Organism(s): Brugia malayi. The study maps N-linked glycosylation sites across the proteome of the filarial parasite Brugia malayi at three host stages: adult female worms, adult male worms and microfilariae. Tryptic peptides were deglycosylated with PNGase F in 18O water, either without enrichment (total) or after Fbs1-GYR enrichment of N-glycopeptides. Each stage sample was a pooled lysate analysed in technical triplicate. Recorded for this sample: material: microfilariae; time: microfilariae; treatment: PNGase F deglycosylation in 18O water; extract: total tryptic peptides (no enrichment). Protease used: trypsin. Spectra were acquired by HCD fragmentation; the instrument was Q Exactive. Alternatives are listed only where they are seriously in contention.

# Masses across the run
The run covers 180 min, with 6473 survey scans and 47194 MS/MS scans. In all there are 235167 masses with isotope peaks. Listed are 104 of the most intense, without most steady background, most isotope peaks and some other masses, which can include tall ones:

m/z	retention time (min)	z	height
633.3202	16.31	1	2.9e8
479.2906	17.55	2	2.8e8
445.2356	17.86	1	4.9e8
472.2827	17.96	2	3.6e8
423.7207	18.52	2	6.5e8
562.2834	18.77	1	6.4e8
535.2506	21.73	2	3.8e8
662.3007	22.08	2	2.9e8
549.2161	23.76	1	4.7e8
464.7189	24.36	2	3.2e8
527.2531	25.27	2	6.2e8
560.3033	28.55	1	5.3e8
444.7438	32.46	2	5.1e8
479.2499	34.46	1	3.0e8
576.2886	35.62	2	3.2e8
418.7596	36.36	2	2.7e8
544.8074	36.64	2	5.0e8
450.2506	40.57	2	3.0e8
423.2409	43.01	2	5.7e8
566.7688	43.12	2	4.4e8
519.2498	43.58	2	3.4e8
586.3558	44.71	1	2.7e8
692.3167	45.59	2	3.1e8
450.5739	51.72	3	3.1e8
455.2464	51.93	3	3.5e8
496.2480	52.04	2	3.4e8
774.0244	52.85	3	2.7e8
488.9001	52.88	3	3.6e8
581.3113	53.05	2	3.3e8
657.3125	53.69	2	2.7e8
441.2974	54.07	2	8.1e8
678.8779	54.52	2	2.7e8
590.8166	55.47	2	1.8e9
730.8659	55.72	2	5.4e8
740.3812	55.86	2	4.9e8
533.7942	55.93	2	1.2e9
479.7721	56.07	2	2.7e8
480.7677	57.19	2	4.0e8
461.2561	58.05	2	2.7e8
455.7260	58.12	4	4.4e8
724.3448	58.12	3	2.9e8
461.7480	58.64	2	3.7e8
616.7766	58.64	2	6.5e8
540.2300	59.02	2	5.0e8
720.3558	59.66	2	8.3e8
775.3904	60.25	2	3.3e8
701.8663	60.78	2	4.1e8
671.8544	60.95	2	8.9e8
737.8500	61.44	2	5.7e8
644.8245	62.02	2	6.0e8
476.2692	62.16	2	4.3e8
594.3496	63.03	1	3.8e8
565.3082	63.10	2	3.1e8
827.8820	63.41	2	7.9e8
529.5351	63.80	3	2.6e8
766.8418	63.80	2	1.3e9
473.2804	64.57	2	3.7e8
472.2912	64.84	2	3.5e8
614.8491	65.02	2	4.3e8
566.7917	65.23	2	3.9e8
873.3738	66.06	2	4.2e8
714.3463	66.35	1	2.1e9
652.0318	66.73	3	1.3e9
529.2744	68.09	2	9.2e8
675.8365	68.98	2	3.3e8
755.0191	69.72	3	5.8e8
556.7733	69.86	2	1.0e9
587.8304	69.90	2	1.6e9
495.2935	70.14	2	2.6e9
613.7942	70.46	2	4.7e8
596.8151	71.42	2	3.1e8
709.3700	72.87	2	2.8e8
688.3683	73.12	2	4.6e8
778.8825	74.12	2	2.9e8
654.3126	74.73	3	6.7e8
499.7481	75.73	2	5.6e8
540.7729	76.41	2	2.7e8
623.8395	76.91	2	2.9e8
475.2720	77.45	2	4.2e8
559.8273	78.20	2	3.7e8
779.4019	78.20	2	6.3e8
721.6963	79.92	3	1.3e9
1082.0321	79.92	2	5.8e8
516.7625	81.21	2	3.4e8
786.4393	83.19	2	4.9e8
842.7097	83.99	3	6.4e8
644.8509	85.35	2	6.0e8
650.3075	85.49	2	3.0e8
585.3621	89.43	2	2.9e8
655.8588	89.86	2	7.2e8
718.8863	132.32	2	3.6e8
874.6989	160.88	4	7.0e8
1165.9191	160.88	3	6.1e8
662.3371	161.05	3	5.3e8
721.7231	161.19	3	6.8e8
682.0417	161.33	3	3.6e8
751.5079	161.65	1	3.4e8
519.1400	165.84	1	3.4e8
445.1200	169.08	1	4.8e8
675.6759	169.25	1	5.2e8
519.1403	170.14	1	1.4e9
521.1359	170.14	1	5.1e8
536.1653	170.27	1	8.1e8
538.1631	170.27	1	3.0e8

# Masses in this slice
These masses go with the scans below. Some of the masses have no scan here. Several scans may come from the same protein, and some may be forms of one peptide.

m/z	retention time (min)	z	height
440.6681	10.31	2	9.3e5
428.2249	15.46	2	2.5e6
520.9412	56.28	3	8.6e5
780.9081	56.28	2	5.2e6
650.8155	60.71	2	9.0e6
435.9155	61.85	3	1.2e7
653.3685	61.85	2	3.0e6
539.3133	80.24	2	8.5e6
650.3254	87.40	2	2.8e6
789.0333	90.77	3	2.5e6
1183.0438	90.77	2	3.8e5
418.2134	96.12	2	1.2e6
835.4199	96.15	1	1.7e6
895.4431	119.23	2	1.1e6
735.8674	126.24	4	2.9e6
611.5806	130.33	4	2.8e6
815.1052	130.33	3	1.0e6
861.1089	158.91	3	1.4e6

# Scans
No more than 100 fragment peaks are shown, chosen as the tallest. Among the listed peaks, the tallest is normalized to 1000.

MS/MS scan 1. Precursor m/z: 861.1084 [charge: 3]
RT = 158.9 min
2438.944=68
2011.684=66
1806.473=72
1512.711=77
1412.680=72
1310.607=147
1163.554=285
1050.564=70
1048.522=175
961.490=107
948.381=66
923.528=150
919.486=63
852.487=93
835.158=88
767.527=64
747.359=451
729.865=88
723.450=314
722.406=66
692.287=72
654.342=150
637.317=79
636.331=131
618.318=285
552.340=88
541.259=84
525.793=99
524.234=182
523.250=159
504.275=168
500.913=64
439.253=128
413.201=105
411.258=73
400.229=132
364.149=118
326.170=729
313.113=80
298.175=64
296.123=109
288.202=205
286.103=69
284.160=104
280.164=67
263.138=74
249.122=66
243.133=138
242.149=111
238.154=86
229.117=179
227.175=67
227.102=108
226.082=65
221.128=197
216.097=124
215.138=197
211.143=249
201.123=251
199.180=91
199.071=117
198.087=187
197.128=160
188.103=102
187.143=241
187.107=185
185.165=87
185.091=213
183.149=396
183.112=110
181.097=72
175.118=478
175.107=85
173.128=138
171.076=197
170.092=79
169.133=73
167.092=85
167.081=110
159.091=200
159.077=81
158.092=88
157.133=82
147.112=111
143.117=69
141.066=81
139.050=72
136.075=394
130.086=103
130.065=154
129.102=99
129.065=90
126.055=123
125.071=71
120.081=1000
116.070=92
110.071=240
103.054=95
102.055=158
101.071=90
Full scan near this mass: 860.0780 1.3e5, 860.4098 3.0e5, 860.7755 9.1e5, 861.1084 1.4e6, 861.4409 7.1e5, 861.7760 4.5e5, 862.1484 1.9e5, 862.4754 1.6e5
Annotated peaks: a1 101.071 | Imm-E 102.055 | Imm-F 120.081 | y1-17 158.092 | y1 175.118 | a2 188.103 | b2-18 198.087 | b2-17 199.071 | b2 216.097 | internal SPI-18 280.164 | y2 288.202 | b3-17 296.123 | internal SPI 298.175 | internal PID 326.170 | internal TFD 364.149 | internal SPID 413.201 | internal PIDI 439.253 | y4 504.275 | b5-18 523.250 | b5-17 524.234 | b5 541.259 | internal PIDIL 552.340 | y5 618.318 | b6-18 636.331 | b6-17 637.317 | b6 654.342 | y6 747.359 | y8 961.490 | y9 1048.522 | y10 1163.554 | y11 1310.607 | y13 1512.711
Proposed sequence: QSPIDILSTITTFDSTLENSEIR isolated at M+1 - 0.99
From: BMA-CAH-6 (bma-cah-6, A0A0I9R3C6)

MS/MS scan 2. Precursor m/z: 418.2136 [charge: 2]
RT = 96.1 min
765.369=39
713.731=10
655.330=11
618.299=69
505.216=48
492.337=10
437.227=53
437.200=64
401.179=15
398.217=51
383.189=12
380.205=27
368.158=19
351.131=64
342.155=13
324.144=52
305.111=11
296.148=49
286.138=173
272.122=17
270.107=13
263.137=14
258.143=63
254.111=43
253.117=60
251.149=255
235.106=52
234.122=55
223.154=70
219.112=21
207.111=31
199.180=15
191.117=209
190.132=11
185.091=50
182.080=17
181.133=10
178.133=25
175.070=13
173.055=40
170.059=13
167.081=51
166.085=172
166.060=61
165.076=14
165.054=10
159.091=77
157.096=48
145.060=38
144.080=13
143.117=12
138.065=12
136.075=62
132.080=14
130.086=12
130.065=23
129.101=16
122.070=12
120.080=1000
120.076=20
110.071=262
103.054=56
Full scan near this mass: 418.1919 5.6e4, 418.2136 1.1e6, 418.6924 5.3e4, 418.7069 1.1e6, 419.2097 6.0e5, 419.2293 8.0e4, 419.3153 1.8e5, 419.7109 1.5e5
Annotated peaks: Imm-F 120.080 | a2 145.060 | internal PS-28 157.096 | y1 166.085 | internal PS-18 167.081 | b2 173.055 | internal SS 175.070 | internal PS 185.091 | y2-18 235.106 | y2 253.117 | internal PSS-18 254.111 | a3 258.143 | internal PSS 272.122 | b3 286.138 | y4 437.200
Proposed sequence: DGLIPSSF - 0.90
From: 40S ribosomal protein S21 (Bma-rps-21, A0A1I9G276)

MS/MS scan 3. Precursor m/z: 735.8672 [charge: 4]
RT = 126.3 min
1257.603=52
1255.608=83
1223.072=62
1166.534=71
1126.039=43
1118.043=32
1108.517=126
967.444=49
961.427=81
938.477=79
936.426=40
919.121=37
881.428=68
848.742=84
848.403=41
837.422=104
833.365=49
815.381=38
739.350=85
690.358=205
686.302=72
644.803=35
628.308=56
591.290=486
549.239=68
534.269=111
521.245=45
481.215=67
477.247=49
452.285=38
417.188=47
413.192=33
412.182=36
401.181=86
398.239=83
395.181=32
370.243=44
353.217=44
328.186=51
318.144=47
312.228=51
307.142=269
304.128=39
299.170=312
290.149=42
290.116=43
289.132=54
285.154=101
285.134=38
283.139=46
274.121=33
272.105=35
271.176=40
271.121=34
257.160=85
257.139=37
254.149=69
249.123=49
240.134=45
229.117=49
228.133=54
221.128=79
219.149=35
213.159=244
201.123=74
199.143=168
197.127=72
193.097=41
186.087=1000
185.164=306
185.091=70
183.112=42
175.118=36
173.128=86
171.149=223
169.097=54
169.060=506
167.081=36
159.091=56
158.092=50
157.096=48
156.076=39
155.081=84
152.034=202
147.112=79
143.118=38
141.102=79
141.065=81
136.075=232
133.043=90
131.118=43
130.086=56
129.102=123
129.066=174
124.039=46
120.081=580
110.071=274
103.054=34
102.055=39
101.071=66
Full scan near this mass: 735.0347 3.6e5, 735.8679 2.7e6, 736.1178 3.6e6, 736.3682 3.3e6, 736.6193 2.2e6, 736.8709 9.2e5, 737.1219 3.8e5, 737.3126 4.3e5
Annotated peaks: Imm-Q 101.071 | Imm-E 102.055 | Imm-H 110.071 | Imm-F 120.081 | y1-18 129.102 | y1-17 130.086 | Imm-C(cam) 133.043 | Imm-Y 136.075 | internal PA-28 141.102 | y1 147.112 | internal PG 155.081 | internal VG 157.096 | a2 158.092 | b2-17 169.060 | internal PA 169.097 | internal VV-28 171.149 | internal IV-28 185.164 | b2 186.087 | internal VV 199.143 | internal ID-28 201.123 | internal IV 213.159 | internal TF-28 221.128 | internal GGL 228.133 | internal ID 229.117 | internal TF 249.123 | internal HF-28 257.139 | a3 271.176 | internal LC[Carbamidomethyl] 274.121 | internal PAN 283.139 | internal HF 285.134 | internal GGGL 285.154 | y2-18 289.132 | y2-17 290.116 | b3 299.170 | y2 307.142 | internal IVV 312.228 | internal PGY 318.144 | internal VID 328.186 | a4 370.243 | b4 398.239 | internal YTF 412.182 | internal HFQ 413.192 | y4 477.247 | y5 534.269 | internal PANEH 549.239 | y6 591.290 | y12(2+) 628.308 | internal PANEHH 686.302 | y7 690.358 | y20(3+) 739.350 | y22(3+) 815.381 | y8 837.422 | y23(3+) 848.403 | y23(3+) isotope 848.742 | y24(3+) 881.428 | y25(3+) 919.121 | y9 938.477 | y17(2+) 967.444 | y20(2+) 1108.517 | b20(2+) 1126.039 | y12 1255.608
Proposed sequence: GQIVVIDPANEHHFQPGYTFVGGGLC[Carbamidomethyl]K - 0.99
From: Sulfide:quinone oxidoreductase, mitochondrial (Bm3157, A0A4E9F9M1)

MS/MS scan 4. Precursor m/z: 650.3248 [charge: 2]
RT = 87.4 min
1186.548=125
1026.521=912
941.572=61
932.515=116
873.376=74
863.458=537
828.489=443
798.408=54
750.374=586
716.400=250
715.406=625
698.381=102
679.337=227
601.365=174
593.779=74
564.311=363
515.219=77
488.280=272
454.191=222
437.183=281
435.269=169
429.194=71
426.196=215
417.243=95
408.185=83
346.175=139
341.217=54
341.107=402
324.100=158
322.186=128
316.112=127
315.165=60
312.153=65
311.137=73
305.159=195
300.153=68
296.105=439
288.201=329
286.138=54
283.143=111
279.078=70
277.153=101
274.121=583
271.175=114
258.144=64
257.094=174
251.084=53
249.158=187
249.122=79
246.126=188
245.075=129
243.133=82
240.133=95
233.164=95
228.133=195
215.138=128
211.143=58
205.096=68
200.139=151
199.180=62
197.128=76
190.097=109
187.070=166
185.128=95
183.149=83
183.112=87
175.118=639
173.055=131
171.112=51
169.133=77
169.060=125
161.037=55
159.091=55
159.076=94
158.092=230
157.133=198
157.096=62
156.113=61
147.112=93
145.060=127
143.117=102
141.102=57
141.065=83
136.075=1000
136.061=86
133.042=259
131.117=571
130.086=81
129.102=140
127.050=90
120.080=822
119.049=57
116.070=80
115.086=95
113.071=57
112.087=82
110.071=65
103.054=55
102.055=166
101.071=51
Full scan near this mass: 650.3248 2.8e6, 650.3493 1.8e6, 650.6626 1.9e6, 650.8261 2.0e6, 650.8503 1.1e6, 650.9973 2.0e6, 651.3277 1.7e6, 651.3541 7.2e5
Annotated peaks: Imm-E 102.055 | Imm-R-17 112.087 | Imm-F 120.080 | Imm-C(cam) 133.042 | Imm-Y 136.075 | y1-17 158.092 | y1 175.118 | a2 246.126 | b2 274.121 | internal LAD 300.153 | y2-17 305.159 | internal ADE 316.112 | y2 322.186 | internal LADE 429.194 | y3 435.269 | b3 437.183 | y4 564.311 | y9(2+) 593.779 | y5 679.337 | y6 750.374 | y7 863.458 | y8 1026.521 | y9 1186.548
Proposed sequence: IC[Carbamidomethyl]YLADEIFR - 0.99
From: Sulfide:quinone oxidoreductase, mitochondrial (Bm3157, A0A4E9F9M1)

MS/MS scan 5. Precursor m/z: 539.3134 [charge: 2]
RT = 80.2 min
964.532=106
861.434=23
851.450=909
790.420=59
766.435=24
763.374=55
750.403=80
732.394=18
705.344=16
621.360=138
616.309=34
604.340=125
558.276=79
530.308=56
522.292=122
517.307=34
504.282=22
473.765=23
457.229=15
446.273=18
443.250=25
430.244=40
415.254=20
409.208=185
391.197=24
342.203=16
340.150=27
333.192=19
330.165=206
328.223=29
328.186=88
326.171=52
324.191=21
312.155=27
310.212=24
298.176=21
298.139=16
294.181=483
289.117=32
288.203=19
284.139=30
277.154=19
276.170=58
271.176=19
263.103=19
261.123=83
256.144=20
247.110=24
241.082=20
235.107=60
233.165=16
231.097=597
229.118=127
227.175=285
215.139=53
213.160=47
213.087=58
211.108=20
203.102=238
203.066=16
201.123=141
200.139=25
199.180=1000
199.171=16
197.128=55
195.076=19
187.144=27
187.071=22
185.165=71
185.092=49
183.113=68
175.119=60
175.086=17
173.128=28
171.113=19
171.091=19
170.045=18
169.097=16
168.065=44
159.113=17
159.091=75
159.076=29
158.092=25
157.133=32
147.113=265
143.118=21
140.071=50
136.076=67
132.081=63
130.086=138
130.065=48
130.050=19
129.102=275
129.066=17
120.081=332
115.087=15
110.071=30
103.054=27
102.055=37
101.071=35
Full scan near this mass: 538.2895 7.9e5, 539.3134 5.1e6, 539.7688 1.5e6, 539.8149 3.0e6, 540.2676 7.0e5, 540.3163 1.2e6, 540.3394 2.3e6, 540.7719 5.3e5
Annotated peaks: Imm-E 102.055 | Imm-F 120.081 | y1-18 129.102 | y1-17 130.086 | y1 147.113 | internal VL-28 185.165 | internal IT-28 187.144 | internal IT-18 197.128 | a2 199.180 | internal EV-28 201.123 | internal TE-28 203.102 | internal EV-18 211.108 | internal TE-18 213.087 | internal VL 213.160 | internal IT 215.139 | b2 227.175 | internal EV 229.118 | internal TE 231.097 | internal DF-28 235.107 | internal DF 263.103 | y2-18 276.170 | y2-17 277.154 | y2 294.181 | b3-18 310.212 | internal TEV-18 312.155 | internal EVL-18 324.191 | internal VLD 328.186 | b3 328.223 | internal TEV 330.165 | internal EVL 342.203 | y3-18 391.197 | y3 409.208 | internal ITEV 443.250 | internal EVLD 457.229 | y8-18(2+) 473.765 | y4-18 504.282 | y4 522.292 | prec-18(2+) 530.308 | y5 621.360 | y6-18 732.394 | y6 750.403 | b7-18 766.435 | y7 851.450 | y8 964.532
Proposed sequence: IITEVLDFK - 0.99
From: Arp2/3 complex 34 kDa subunit (bma-arx-4, A0A0J9XR71)

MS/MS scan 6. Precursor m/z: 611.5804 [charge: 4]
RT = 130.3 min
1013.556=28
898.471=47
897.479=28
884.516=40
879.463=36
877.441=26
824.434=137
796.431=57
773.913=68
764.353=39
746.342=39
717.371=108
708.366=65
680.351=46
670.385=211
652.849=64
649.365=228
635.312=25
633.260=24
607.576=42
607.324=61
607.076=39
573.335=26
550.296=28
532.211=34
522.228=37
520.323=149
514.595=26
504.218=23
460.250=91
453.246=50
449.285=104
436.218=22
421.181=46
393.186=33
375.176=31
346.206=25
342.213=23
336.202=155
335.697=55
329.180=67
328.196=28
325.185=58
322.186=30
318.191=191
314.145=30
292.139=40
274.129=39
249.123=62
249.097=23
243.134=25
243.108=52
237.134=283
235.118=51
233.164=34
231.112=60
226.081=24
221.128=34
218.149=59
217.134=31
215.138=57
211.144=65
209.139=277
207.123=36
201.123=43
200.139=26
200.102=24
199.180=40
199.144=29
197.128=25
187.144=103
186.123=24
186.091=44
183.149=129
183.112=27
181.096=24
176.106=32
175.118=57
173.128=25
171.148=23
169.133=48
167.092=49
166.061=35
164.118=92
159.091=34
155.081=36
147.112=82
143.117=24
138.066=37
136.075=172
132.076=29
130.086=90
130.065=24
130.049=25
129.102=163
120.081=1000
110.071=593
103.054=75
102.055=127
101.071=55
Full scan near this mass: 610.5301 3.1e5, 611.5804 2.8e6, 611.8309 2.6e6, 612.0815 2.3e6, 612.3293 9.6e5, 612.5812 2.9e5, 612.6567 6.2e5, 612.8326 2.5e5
Annotated peaks: Imm-Q 101.071 | Imm-E 102.055 | Imm-H 110.071 | Imm-F 120.081 | y1-18 129.102 | y1-17 130.086 | y1 147.112 | internal GP 155.081 | internal VV-28 171.148 | internal LP-28 183.149 | internal TL-28 187.144 | internal TL-18 197.128 | internal VV 199.144 | internal QA 200.102 | y2-18 200.139 | y2-17 201.123 | internal PH-28 207.123 | a2 209.139 | internal LP 211.144 | internal TL 215.138 | y2 218.149 | internal FT-28 221.128 | internal FT-18 231.112 | internal PH 235.118 | b2 237.134 | internal NQ 243.108 | internal LE 243.134 | internal FT 249.123 | internal GPH 292.139 | internal NQA 314.145 | b3-18 318.191 | b6(2+) 325.185 | y3-18 328.196 | y3-17 329.180 | y6(2+) 335.697 | b3 336.202 | y3 346.206 | internal EGPH 421.181 | b4 449.285 | internal PINQ 453.246 | y4 460.250 | b5 520.323 | y5 573.335 | prec-18(4+) 607.076 | prec-17(4+) 607.324 | prec-17(4+) isotope 607.576 | b6 649.365 | y12(2+) 652.849 | y6 670.385 | y13-18(2+) 708.366 | y13(2+) 717.371 | y14(2+) 773.913 | b7 796.431 | y15(2+) 824.434 | b8-18 879.463 | y8 884.516 | b8 897.479 | y9 1013.556
Proposed sequence: HVVLAEFTLEGPHETLPINQAK - 0.99
From: Sulfide:quinone oxidoreductase, mitochondrial (Bm3157, A0A4E9F9M1)

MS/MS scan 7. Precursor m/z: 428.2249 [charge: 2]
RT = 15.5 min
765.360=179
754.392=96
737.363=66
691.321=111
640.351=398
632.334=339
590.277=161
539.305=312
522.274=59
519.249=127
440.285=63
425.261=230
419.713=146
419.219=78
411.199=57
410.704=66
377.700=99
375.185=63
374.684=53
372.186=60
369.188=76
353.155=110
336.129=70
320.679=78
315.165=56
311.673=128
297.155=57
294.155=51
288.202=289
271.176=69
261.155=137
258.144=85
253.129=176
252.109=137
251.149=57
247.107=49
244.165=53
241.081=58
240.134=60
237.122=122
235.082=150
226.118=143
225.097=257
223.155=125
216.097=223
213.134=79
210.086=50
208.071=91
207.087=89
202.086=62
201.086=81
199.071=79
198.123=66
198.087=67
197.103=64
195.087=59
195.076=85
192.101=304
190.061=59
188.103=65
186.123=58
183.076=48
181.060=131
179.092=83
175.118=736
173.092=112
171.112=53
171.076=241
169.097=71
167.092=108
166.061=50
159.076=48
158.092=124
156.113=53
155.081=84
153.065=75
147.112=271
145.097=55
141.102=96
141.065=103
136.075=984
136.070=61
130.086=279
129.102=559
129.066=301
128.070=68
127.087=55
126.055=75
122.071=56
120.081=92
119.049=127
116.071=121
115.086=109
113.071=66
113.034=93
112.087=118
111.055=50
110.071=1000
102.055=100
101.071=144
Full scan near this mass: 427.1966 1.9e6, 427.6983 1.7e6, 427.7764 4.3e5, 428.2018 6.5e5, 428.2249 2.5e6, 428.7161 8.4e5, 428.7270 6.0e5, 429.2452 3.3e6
Annotated peaks: Imm-H 110.071 | Imm-R-17 112.087 | y1-17 158.092 | y1 175.118 | a2 188.103 | b2-18 198.087 | b2-17 199.071 | b2 216.097 | y5-18(2+) 311.673 | y5(2+) 320.679 | y6-17(2+) 369.188 | y6(2+) 377.700 | prec-18(2+) 419.219 | prec-17(2+) 419.713 | y3 425.261 | y4-17 522.274 | y4 539.305 | y5 640.351 | y6-17 737.363 | y6 754.392
Proposed sequence: TNTNLHR - 0.60; else NTSQHLR - 0.15; else none of these - 0.25
The fragments do not clearly separate these candidates.
From: BMA-CAH-6 (bma-cah-6, A0A0I9R3C6), if the peptide is right

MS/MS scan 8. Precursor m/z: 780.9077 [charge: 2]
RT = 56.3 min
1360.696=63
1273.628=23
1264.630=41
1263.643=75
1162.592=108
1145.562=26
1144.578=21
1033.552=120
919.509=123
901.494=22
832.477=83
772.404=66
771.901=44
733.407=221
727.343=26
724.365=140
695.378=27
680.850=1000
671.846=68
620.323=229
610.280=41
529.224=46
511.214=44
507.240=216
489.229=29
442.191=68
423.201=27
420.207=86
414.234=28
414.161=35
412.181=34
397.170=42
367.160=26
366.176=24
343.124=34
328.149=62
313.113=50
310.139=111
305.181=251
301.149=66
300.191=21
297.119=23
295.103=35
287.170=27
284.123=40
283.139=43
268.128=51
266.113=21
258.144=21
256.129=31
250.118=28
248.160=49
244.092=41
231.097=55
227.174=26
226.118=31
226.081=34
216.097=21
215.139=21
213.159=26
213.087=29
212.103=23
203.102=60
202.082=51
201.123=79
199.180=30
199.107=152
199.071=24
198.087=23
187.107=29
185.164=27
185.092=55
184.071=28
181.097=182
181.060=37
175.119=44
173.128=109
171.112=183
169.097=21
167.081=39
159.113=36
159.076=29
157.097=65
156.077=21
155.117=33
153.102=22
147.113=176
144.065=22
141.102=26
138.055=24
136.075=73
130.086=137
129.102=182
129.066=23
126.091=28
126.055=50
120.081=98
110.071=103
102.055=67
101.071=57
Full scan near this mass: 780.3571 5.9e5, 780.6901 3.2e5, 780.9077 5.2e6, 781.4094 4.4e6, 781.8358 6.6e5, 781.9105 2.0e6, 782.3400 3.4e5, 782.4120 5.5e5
Annotated peaks: Imm-E 102.055 | y1-18 129.102 | y1-17 130.086 | y1 147.113 | internal SP-28 157.097 | internal GT 159.076 | internal SV-28 159.113 | internal SP-18 167.081 | internal SV-18 169.097 | internal PT-28 171.112 | a2 173.128 | internal PT-18 181.097 | internal NS-18 184.071 | internal SP 185.092 | internal VI-28 185.164 | internal SV 187.107 | internal PT 199.107 | internal IL-28 199.180 | b2 201.123 | internal NS 202.082 | internal TE-28 203.102 | internal TE-18 213.087 | internal VI 213.159 | internal EN-28 216.097 | internal EN-18 226.081 | internal IL 227.174 | internal TE 231.097 | internal EN 244.092 | y2 248.160 | internal NSV-18 283.139 | y3-18 287.170 | internal SVI 300.191 | internal NSV 301.149 | y3 305.181 | internal PTE-18 310.139 | internal PTE 328.149 | internal NSVI 414.234 | y4 420.207 | internal PTEN 442.191 | y5-18 489.229 | y5 507.240 | internal PTENS 529.224 | y6 620.323 | y13-18(2+) 671.846 | y13(2+) 680.850 | y14(2+) 724.365 | y7 733.407 | prec-18(2+) 771.901 | prec-18(2+) isotope 772.404 | y8 832.477 | y9-18 901.494 | y9 919.509 | y10 1033.552 | y11-18 1144.578 | y11-17 1145.562 | y11 1162.592 | y12 1263.643 | y13 1360.696
Proposed sequence: ISPTENSVILSDGTK - 0.99
From: Sulfide:quinone oxidoreductase, mitochondrial (Bm3157, A0A4E9F9M1)

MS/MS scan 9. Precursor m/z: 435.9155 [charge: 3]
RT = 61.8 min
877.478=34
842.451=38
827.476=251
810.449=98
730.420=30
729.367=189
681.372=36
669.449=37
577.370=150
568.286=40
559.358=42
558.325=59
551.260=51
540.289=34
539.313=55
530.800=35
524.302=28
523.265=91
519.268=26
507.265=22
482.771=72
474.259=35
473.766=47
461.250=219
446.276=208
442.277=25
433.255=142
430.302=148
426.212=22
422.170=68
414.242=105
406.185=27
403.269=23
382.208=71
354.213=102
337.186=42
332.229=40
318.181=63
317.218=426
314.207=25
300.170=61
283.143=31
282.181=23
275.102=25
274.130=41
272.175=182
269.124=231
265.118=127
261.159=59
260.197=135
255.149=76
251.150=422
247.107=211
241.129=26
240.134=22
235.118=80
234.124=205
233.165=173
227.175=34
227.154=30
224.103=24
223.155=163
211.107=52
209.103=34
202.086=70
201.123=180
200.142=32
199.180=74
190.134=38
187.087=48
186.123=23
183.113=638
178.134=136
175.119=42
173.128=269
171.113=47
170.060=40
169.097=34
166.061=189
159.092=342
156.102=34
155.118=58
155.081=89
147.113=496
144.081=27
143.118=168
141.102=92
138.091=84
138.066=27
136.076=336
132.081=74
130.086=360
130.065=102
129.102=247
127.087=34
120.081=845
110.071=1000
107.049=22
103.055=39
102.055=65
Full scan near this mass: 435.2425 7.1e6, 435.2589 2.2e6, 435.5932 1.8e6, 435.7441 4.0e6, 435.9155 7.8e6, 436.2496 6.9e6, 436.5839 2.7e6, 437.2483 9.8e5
Annotated peaks: a1 102.055 | Imm-H 110.071 | y1-18 129.102 | y1-17 130.086 | y1 147.113 | Imm-W 159.092 | a2 201.123 | b2-18 211.107 | b4(2+) 240.134 | y2 260.197 | internal PGN 269.124 | a3 314.207 | internal PGNI 382.208 | internal HPGN 406.185 | y7(2+) 414.242 | y3 446.276 | b4-18 461.250 | y8-17(2+) 474.259 | y8(2+) 482.771 | y9-17(2+) 530.800 | y9(2+) 539.313 | y4 559.358 | internal PGNIW 568.286 | internal PGNIWI 681.372 | b7-18 729.367 | y6 730.420 | y7-17 810.449 | y7 827.476 | b8-18 842.451
Proposed sequence: EVLHPGNIWIK - 0.99
From: Sulfide:quinone oxidoreductase, mitochondrial (Bm3157, A0A4E9F9M1)

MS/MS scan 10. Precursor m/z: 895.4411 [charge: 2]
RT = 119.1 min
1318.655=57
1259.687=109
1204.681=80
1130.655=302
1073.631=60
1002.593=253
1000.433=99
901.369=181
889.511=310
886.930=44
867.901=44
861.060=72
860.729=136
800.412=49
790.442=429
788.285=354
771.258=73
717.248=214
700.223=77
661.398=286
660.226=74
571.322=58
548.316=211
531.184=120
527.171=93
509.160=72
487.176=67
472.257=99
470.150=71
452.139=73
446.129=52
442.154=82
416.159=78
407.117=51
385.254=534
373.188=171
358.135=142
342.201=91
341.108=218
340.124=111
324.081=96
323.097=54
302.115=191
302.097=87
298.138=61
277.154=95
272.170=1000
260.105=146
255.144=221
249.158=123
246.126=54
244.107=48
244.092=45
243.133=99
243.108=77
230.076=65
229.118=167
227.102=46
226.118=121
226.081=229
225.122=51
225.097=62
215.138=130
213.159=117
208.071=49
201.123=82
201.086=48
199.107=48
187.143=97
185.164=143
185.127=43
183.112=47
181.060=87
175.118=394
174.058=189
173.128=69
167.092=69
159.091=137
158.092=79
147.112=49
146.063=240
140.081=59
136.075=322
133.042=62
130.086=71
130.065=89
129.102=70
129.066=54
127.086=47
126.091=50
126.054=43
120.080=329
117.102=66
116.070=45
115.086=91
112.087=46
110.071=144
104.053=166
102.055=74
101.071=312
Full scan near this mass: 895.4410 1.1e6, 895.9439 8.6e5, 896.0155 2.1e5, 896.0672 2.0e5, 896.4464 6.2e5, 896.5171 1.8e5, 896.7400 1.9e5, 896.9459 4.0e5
Annotated peaks: Imm-Q 101.071 | Imm-E 102.055 | Imm-M 104.053 | Imm-R-17 112.087 | internal GA 129.066 | Imm-Y 136.075 | a1 146.063 | y1-17 158.092 | b1 174.058 | y1 175.118 | internal AL 185.127 | internal LV-28 185.164 | internal VE-28 201.123 | internal LV 213.159 | internal EL-28 215.138 | internal EL-18 225.122 | internal VE 229.118 | internal ND 230.076 | internal QN 243.108 | internal EL 243.133 | internal LY-28 249.158 | y2-17 255.144 | y2 272.170 | internal LY 277.154 | internal DEG 302.097 | b2 302.115 | internal LVE 342.201 | internal QND 358.135 | y3 385.254 | b3 416.159 | internal QNDE 487.176 | b4 531.184 | y4 548.316 | b5 660.226 | y5 661.398 | b6-17 700.223 | b6 717.248 | b7-17 771.258 | b7 788.285 | y6 790.442 | prec-17(2+) 886.930 | y7 889.511 | b8 901.369 | b9 1000.433 | y8 1002.593 | y9 1073.631 | y10 1130.655 | y11 1259.687
Proposed sequence: [Acetyl]-MQNDEGALVELYIPR - 0.99
From: 40S ribosomal protein S21 (Bma-rps-21, A0A1I9G276)

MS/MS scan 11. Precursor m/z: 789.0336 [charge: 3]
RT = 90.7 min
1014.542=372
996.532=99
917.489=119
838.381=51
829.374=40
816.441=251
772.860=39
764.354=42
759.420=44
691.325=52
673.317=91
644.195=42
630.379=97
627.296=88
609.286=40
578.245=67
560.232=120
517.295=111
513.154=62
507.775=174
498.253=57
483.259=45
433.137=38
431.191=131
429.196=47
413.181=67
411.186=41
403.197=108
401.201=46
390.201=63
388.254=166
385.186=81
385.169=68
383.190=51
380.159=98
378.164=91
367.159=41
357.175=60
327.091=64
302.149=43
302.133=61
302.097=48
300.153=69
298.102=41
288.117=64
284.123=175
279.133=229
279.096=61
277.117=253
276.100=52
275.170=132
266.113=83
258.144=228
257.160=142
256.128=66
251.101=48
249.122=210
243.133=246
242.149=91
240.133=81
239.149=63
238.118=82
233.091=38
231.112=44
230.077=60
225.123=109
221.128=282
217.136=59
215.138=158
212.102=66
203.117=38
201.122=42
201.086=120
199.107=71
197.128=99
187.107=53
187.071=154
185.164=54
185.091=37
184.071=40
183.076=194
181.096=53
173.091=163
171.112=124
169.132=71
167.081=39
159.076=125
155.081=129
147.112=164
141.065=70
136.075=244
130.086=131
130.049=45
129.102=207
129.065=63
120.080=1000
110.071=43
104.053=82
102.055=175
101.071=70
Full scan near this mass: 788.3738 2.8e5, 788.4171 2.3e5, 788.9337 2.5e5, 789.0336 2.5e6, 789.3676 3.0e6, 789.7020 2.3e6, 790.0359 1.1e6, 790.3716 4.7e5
Annotated peaks: Imm-Q 101.071 | a1 102.055 | Imm-M 104.053 | Imm-F 120.080 | y1-18 129.102 | y1-17 130.086 | internal TG-18 141.065 | y1 147.112 | internal TG 159.076 | internal PT-28 171.112 | a2 173.091 | internal PT-18 181.096 | b2-18 183.076 | internal GE 187.071 | internal PT 199.107 | b2 201.086 | internal NP 212.102 | internal EL-28 215.138 | internal TF-28 221.128 | internal EL-18 225.123 | internal DN 230.077 | internal TF-18 231.112 | internal PTG-18 238.118 | internal IQ 242.149 | internal EL 243.133 | internal TF 249.122 | internal PTG 256.128 | y2-18 257.160 | y2-17 258.144 | y2 275.170 | internal FE 277.117 | b3-18 284.123 | internal TGE 288.117 | internal GEL 300.153 | internal GED 302.097 | b3 302.133 | internal LMG 302.149 | internal TFE 378.164 | internal PTGE 385.169 | y3 388.254 | internal FEL 390.201 | internal TGEL 401.201 | internal GELE 429.196 | b4-18 431.191 | internal MGED 433.137 | internal PTGEL 498.253 | y9(2+) 507.775 | y4 517.295 | b5-18 560.232 | b5 578.245 | internal PTGELE 627.296 | y5 630.379 | b6-18 673.317 | b6 691.325 | y6 759.420 | y7 816.441 | y15-17(2+) 829.374 | y8 917.489 | y9-18 996.532 | y9 1014.542
Proposed sequence: EATFELMGEDNNPTGELEIQK - 0.99
From: Sulfide:quinone oxidoreductase, mitochondrial (Bm3157, A0A4E9F9M1)

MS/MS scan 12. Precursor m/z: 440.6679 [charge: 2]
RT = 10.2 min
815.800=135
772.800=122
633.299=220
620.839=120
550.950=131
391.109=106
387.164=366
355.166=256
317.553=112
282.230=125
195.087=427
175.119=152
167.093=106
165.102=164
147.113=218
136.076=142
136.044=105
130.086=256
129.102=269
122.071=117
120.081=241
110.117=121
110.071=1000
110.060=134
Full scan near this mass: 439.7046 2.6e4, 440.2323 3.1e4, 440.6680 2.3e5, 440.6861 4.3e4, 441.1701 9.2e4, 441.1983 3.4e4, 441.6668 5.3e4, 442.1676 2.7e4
Annotated peaks: none
Proposed sequence: unknown

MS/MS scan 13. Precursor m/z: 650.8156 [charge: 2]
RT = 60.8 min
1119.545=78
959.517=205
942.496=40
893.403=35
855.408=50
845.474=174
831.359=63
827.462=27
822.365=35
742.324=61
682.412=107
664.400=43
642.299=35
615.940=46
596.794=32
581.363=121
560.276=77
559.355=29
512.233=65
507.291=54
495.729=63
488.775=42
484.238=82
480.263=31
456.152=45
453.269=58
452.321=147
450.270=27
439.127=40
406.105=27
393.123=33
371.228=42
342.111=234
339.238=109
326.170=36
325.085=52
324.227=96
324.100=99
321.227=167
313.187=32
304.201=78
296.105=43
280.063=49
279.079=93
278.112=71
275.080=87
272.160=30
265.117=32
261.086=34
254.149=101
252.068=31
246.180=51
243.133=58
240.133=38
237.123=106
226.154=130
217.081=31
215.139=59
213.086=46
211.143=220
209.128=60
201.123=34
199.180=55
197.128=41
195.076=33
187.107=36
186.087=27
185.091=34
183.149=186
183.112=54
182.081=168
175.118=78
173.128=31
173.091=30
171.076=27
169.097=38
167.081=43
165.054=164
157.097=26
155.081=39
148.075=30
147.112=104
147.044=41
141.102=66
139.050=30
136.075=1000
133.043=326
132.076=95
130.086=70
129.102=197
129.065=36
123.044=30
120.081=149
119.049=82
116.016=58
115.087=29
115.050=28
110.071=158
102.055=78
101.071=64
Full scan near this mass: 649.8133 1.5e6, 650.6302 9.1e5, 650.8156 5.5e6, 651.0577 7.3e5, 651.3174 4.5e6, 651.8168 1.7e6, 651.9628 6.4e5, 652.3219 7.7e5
Annotated peaks: Imm-E 102.055 | Imm-C(cam) 133.043 | Imm-Y 136.075 | y1 182.081 | b2-17 209.128 | b2 226.154 | b3-18 321.227 | y2-18 324.100 | internal PLL 324.227 | b3 339.238 | y2 342.111 | y3-17 439.127 | b4 452.321 | internal PLLE 453.269 | y3 456.152 | b8(2+) 480.263 | b9(2+) 560.276 | b5 581.363 | prec-17(2+) 642.299 | b6-18 664.400 | b6 682.412 | b7-18 827.462 | b7 845.474 | b8-17 942.496 | b8 959.517 | b9 1119.545
Proposed sequence: KPLLETYNC[Carbamidomethyl]Y - 0.99
From: Sulfide:quinone oxidoreductase, mitochondrial (Bm3157, A0A4E9F9M1)

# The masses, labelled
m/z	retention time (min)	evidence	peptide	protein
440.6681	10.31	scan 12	unassigned	-
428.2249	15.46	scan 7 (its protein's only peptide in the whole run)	TNTNLHR (uncertain)	bma-cah-6, if the peptide is right (rests on one peptide)
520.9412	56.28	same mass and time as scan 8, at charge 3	ISPTENSVILSDGTK	Sulfide:quinone oxidoreductase, mitochondrial (A0A4E9F9M1)
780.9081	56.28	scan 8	ISPTENSVILSDGTK	Sulfide:quinone oxidoreductase, mitochondrial (A0A4E9F9M1)
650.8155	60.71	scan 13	KPLLETYNC[Carbamidomethyl]Y	Sulfide:quinone oxidoreductase, mitochondrial (A0A4E9F9M1)
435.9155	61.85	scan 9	EVLHPGNIWIK	Sulfide:quinone oxidoreductase, mitochondrial (A0A4E9F9M1)
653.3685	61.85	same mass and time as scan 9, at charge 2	EVLHPGNIWIK	Sulfide:quinone oxidoreductase, mitochondrial (A0A4E9F9M1)
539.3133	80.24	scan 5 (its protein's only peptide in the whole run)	IITEVLDFK	bma-arx-4 (rests on one peptide)
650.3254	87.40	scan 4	IC[Carbamidomethyl]YLADEIFR	Sulfide:quinone oxidoreductase, mitochondrial (A0A4E9F9M1)
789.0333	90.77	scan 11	EATFELMGEDNNPTGELEIQK	Sulfide:quinone oxidoreductase, mitochondrial (A0A4E9F9M1)
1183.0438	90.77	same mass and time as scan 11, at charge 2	EATFELMGEDNNPTGELEIQK	Sulfide:quinone oxidoreductase, mitochondrial (A0A4E9F9M1)
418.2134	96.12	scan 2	DGLIPSSF	Bma-rps-21
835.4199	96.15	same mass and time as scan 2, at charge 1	DGLIPSSF	Bma-rps-21
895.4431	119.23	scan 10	[Acetyl]-MQNDEGALVELYIPR	Bma-rps-21
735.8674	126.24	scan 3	GQIVVIDPANEHHFQPGYTFVGGGLC[Carbamidomethyl]K	Sulfide:quinone oxidoreductase, mitochondrial (A0A4E9F9M1)
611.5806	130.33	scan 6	HVVLAEFTLEGPHETLPINQAK	Sulfide:quinone oxidoreductase, mitochondrial (A0A4E9F9M1)
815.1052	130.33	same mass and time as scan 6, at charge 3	HVVLAEFTLEGPHETLPINQAK	Sulfide:quinone oxidoreductase, mitochondrial (A0A4E9F9M1)
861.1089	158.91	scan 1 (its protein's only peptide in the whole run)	QSPIDILSTITTFDSTLENSEIR isolated at M+1	bma-cah-6 (rests on one peptide)

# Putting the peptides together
- Scans 2 and 10: 2 peptides of 40S ribosomal protein S21 (Bma-rps-21, A0A1I9G276). These scans cover residues 1-15 and 77-84 of its 84 residues.
- Scans 3, 4, 6, 8, 9, 11 and 13: 7 peptides of Sulfide:quinone oxidoreductase, mitochondrial (Bm3157, A0A4E9F9M1). These scans cover residues 38-64, 74-84, 90-104, 177-186, 241-261, 341-350 and 361-382 of its 425 residues.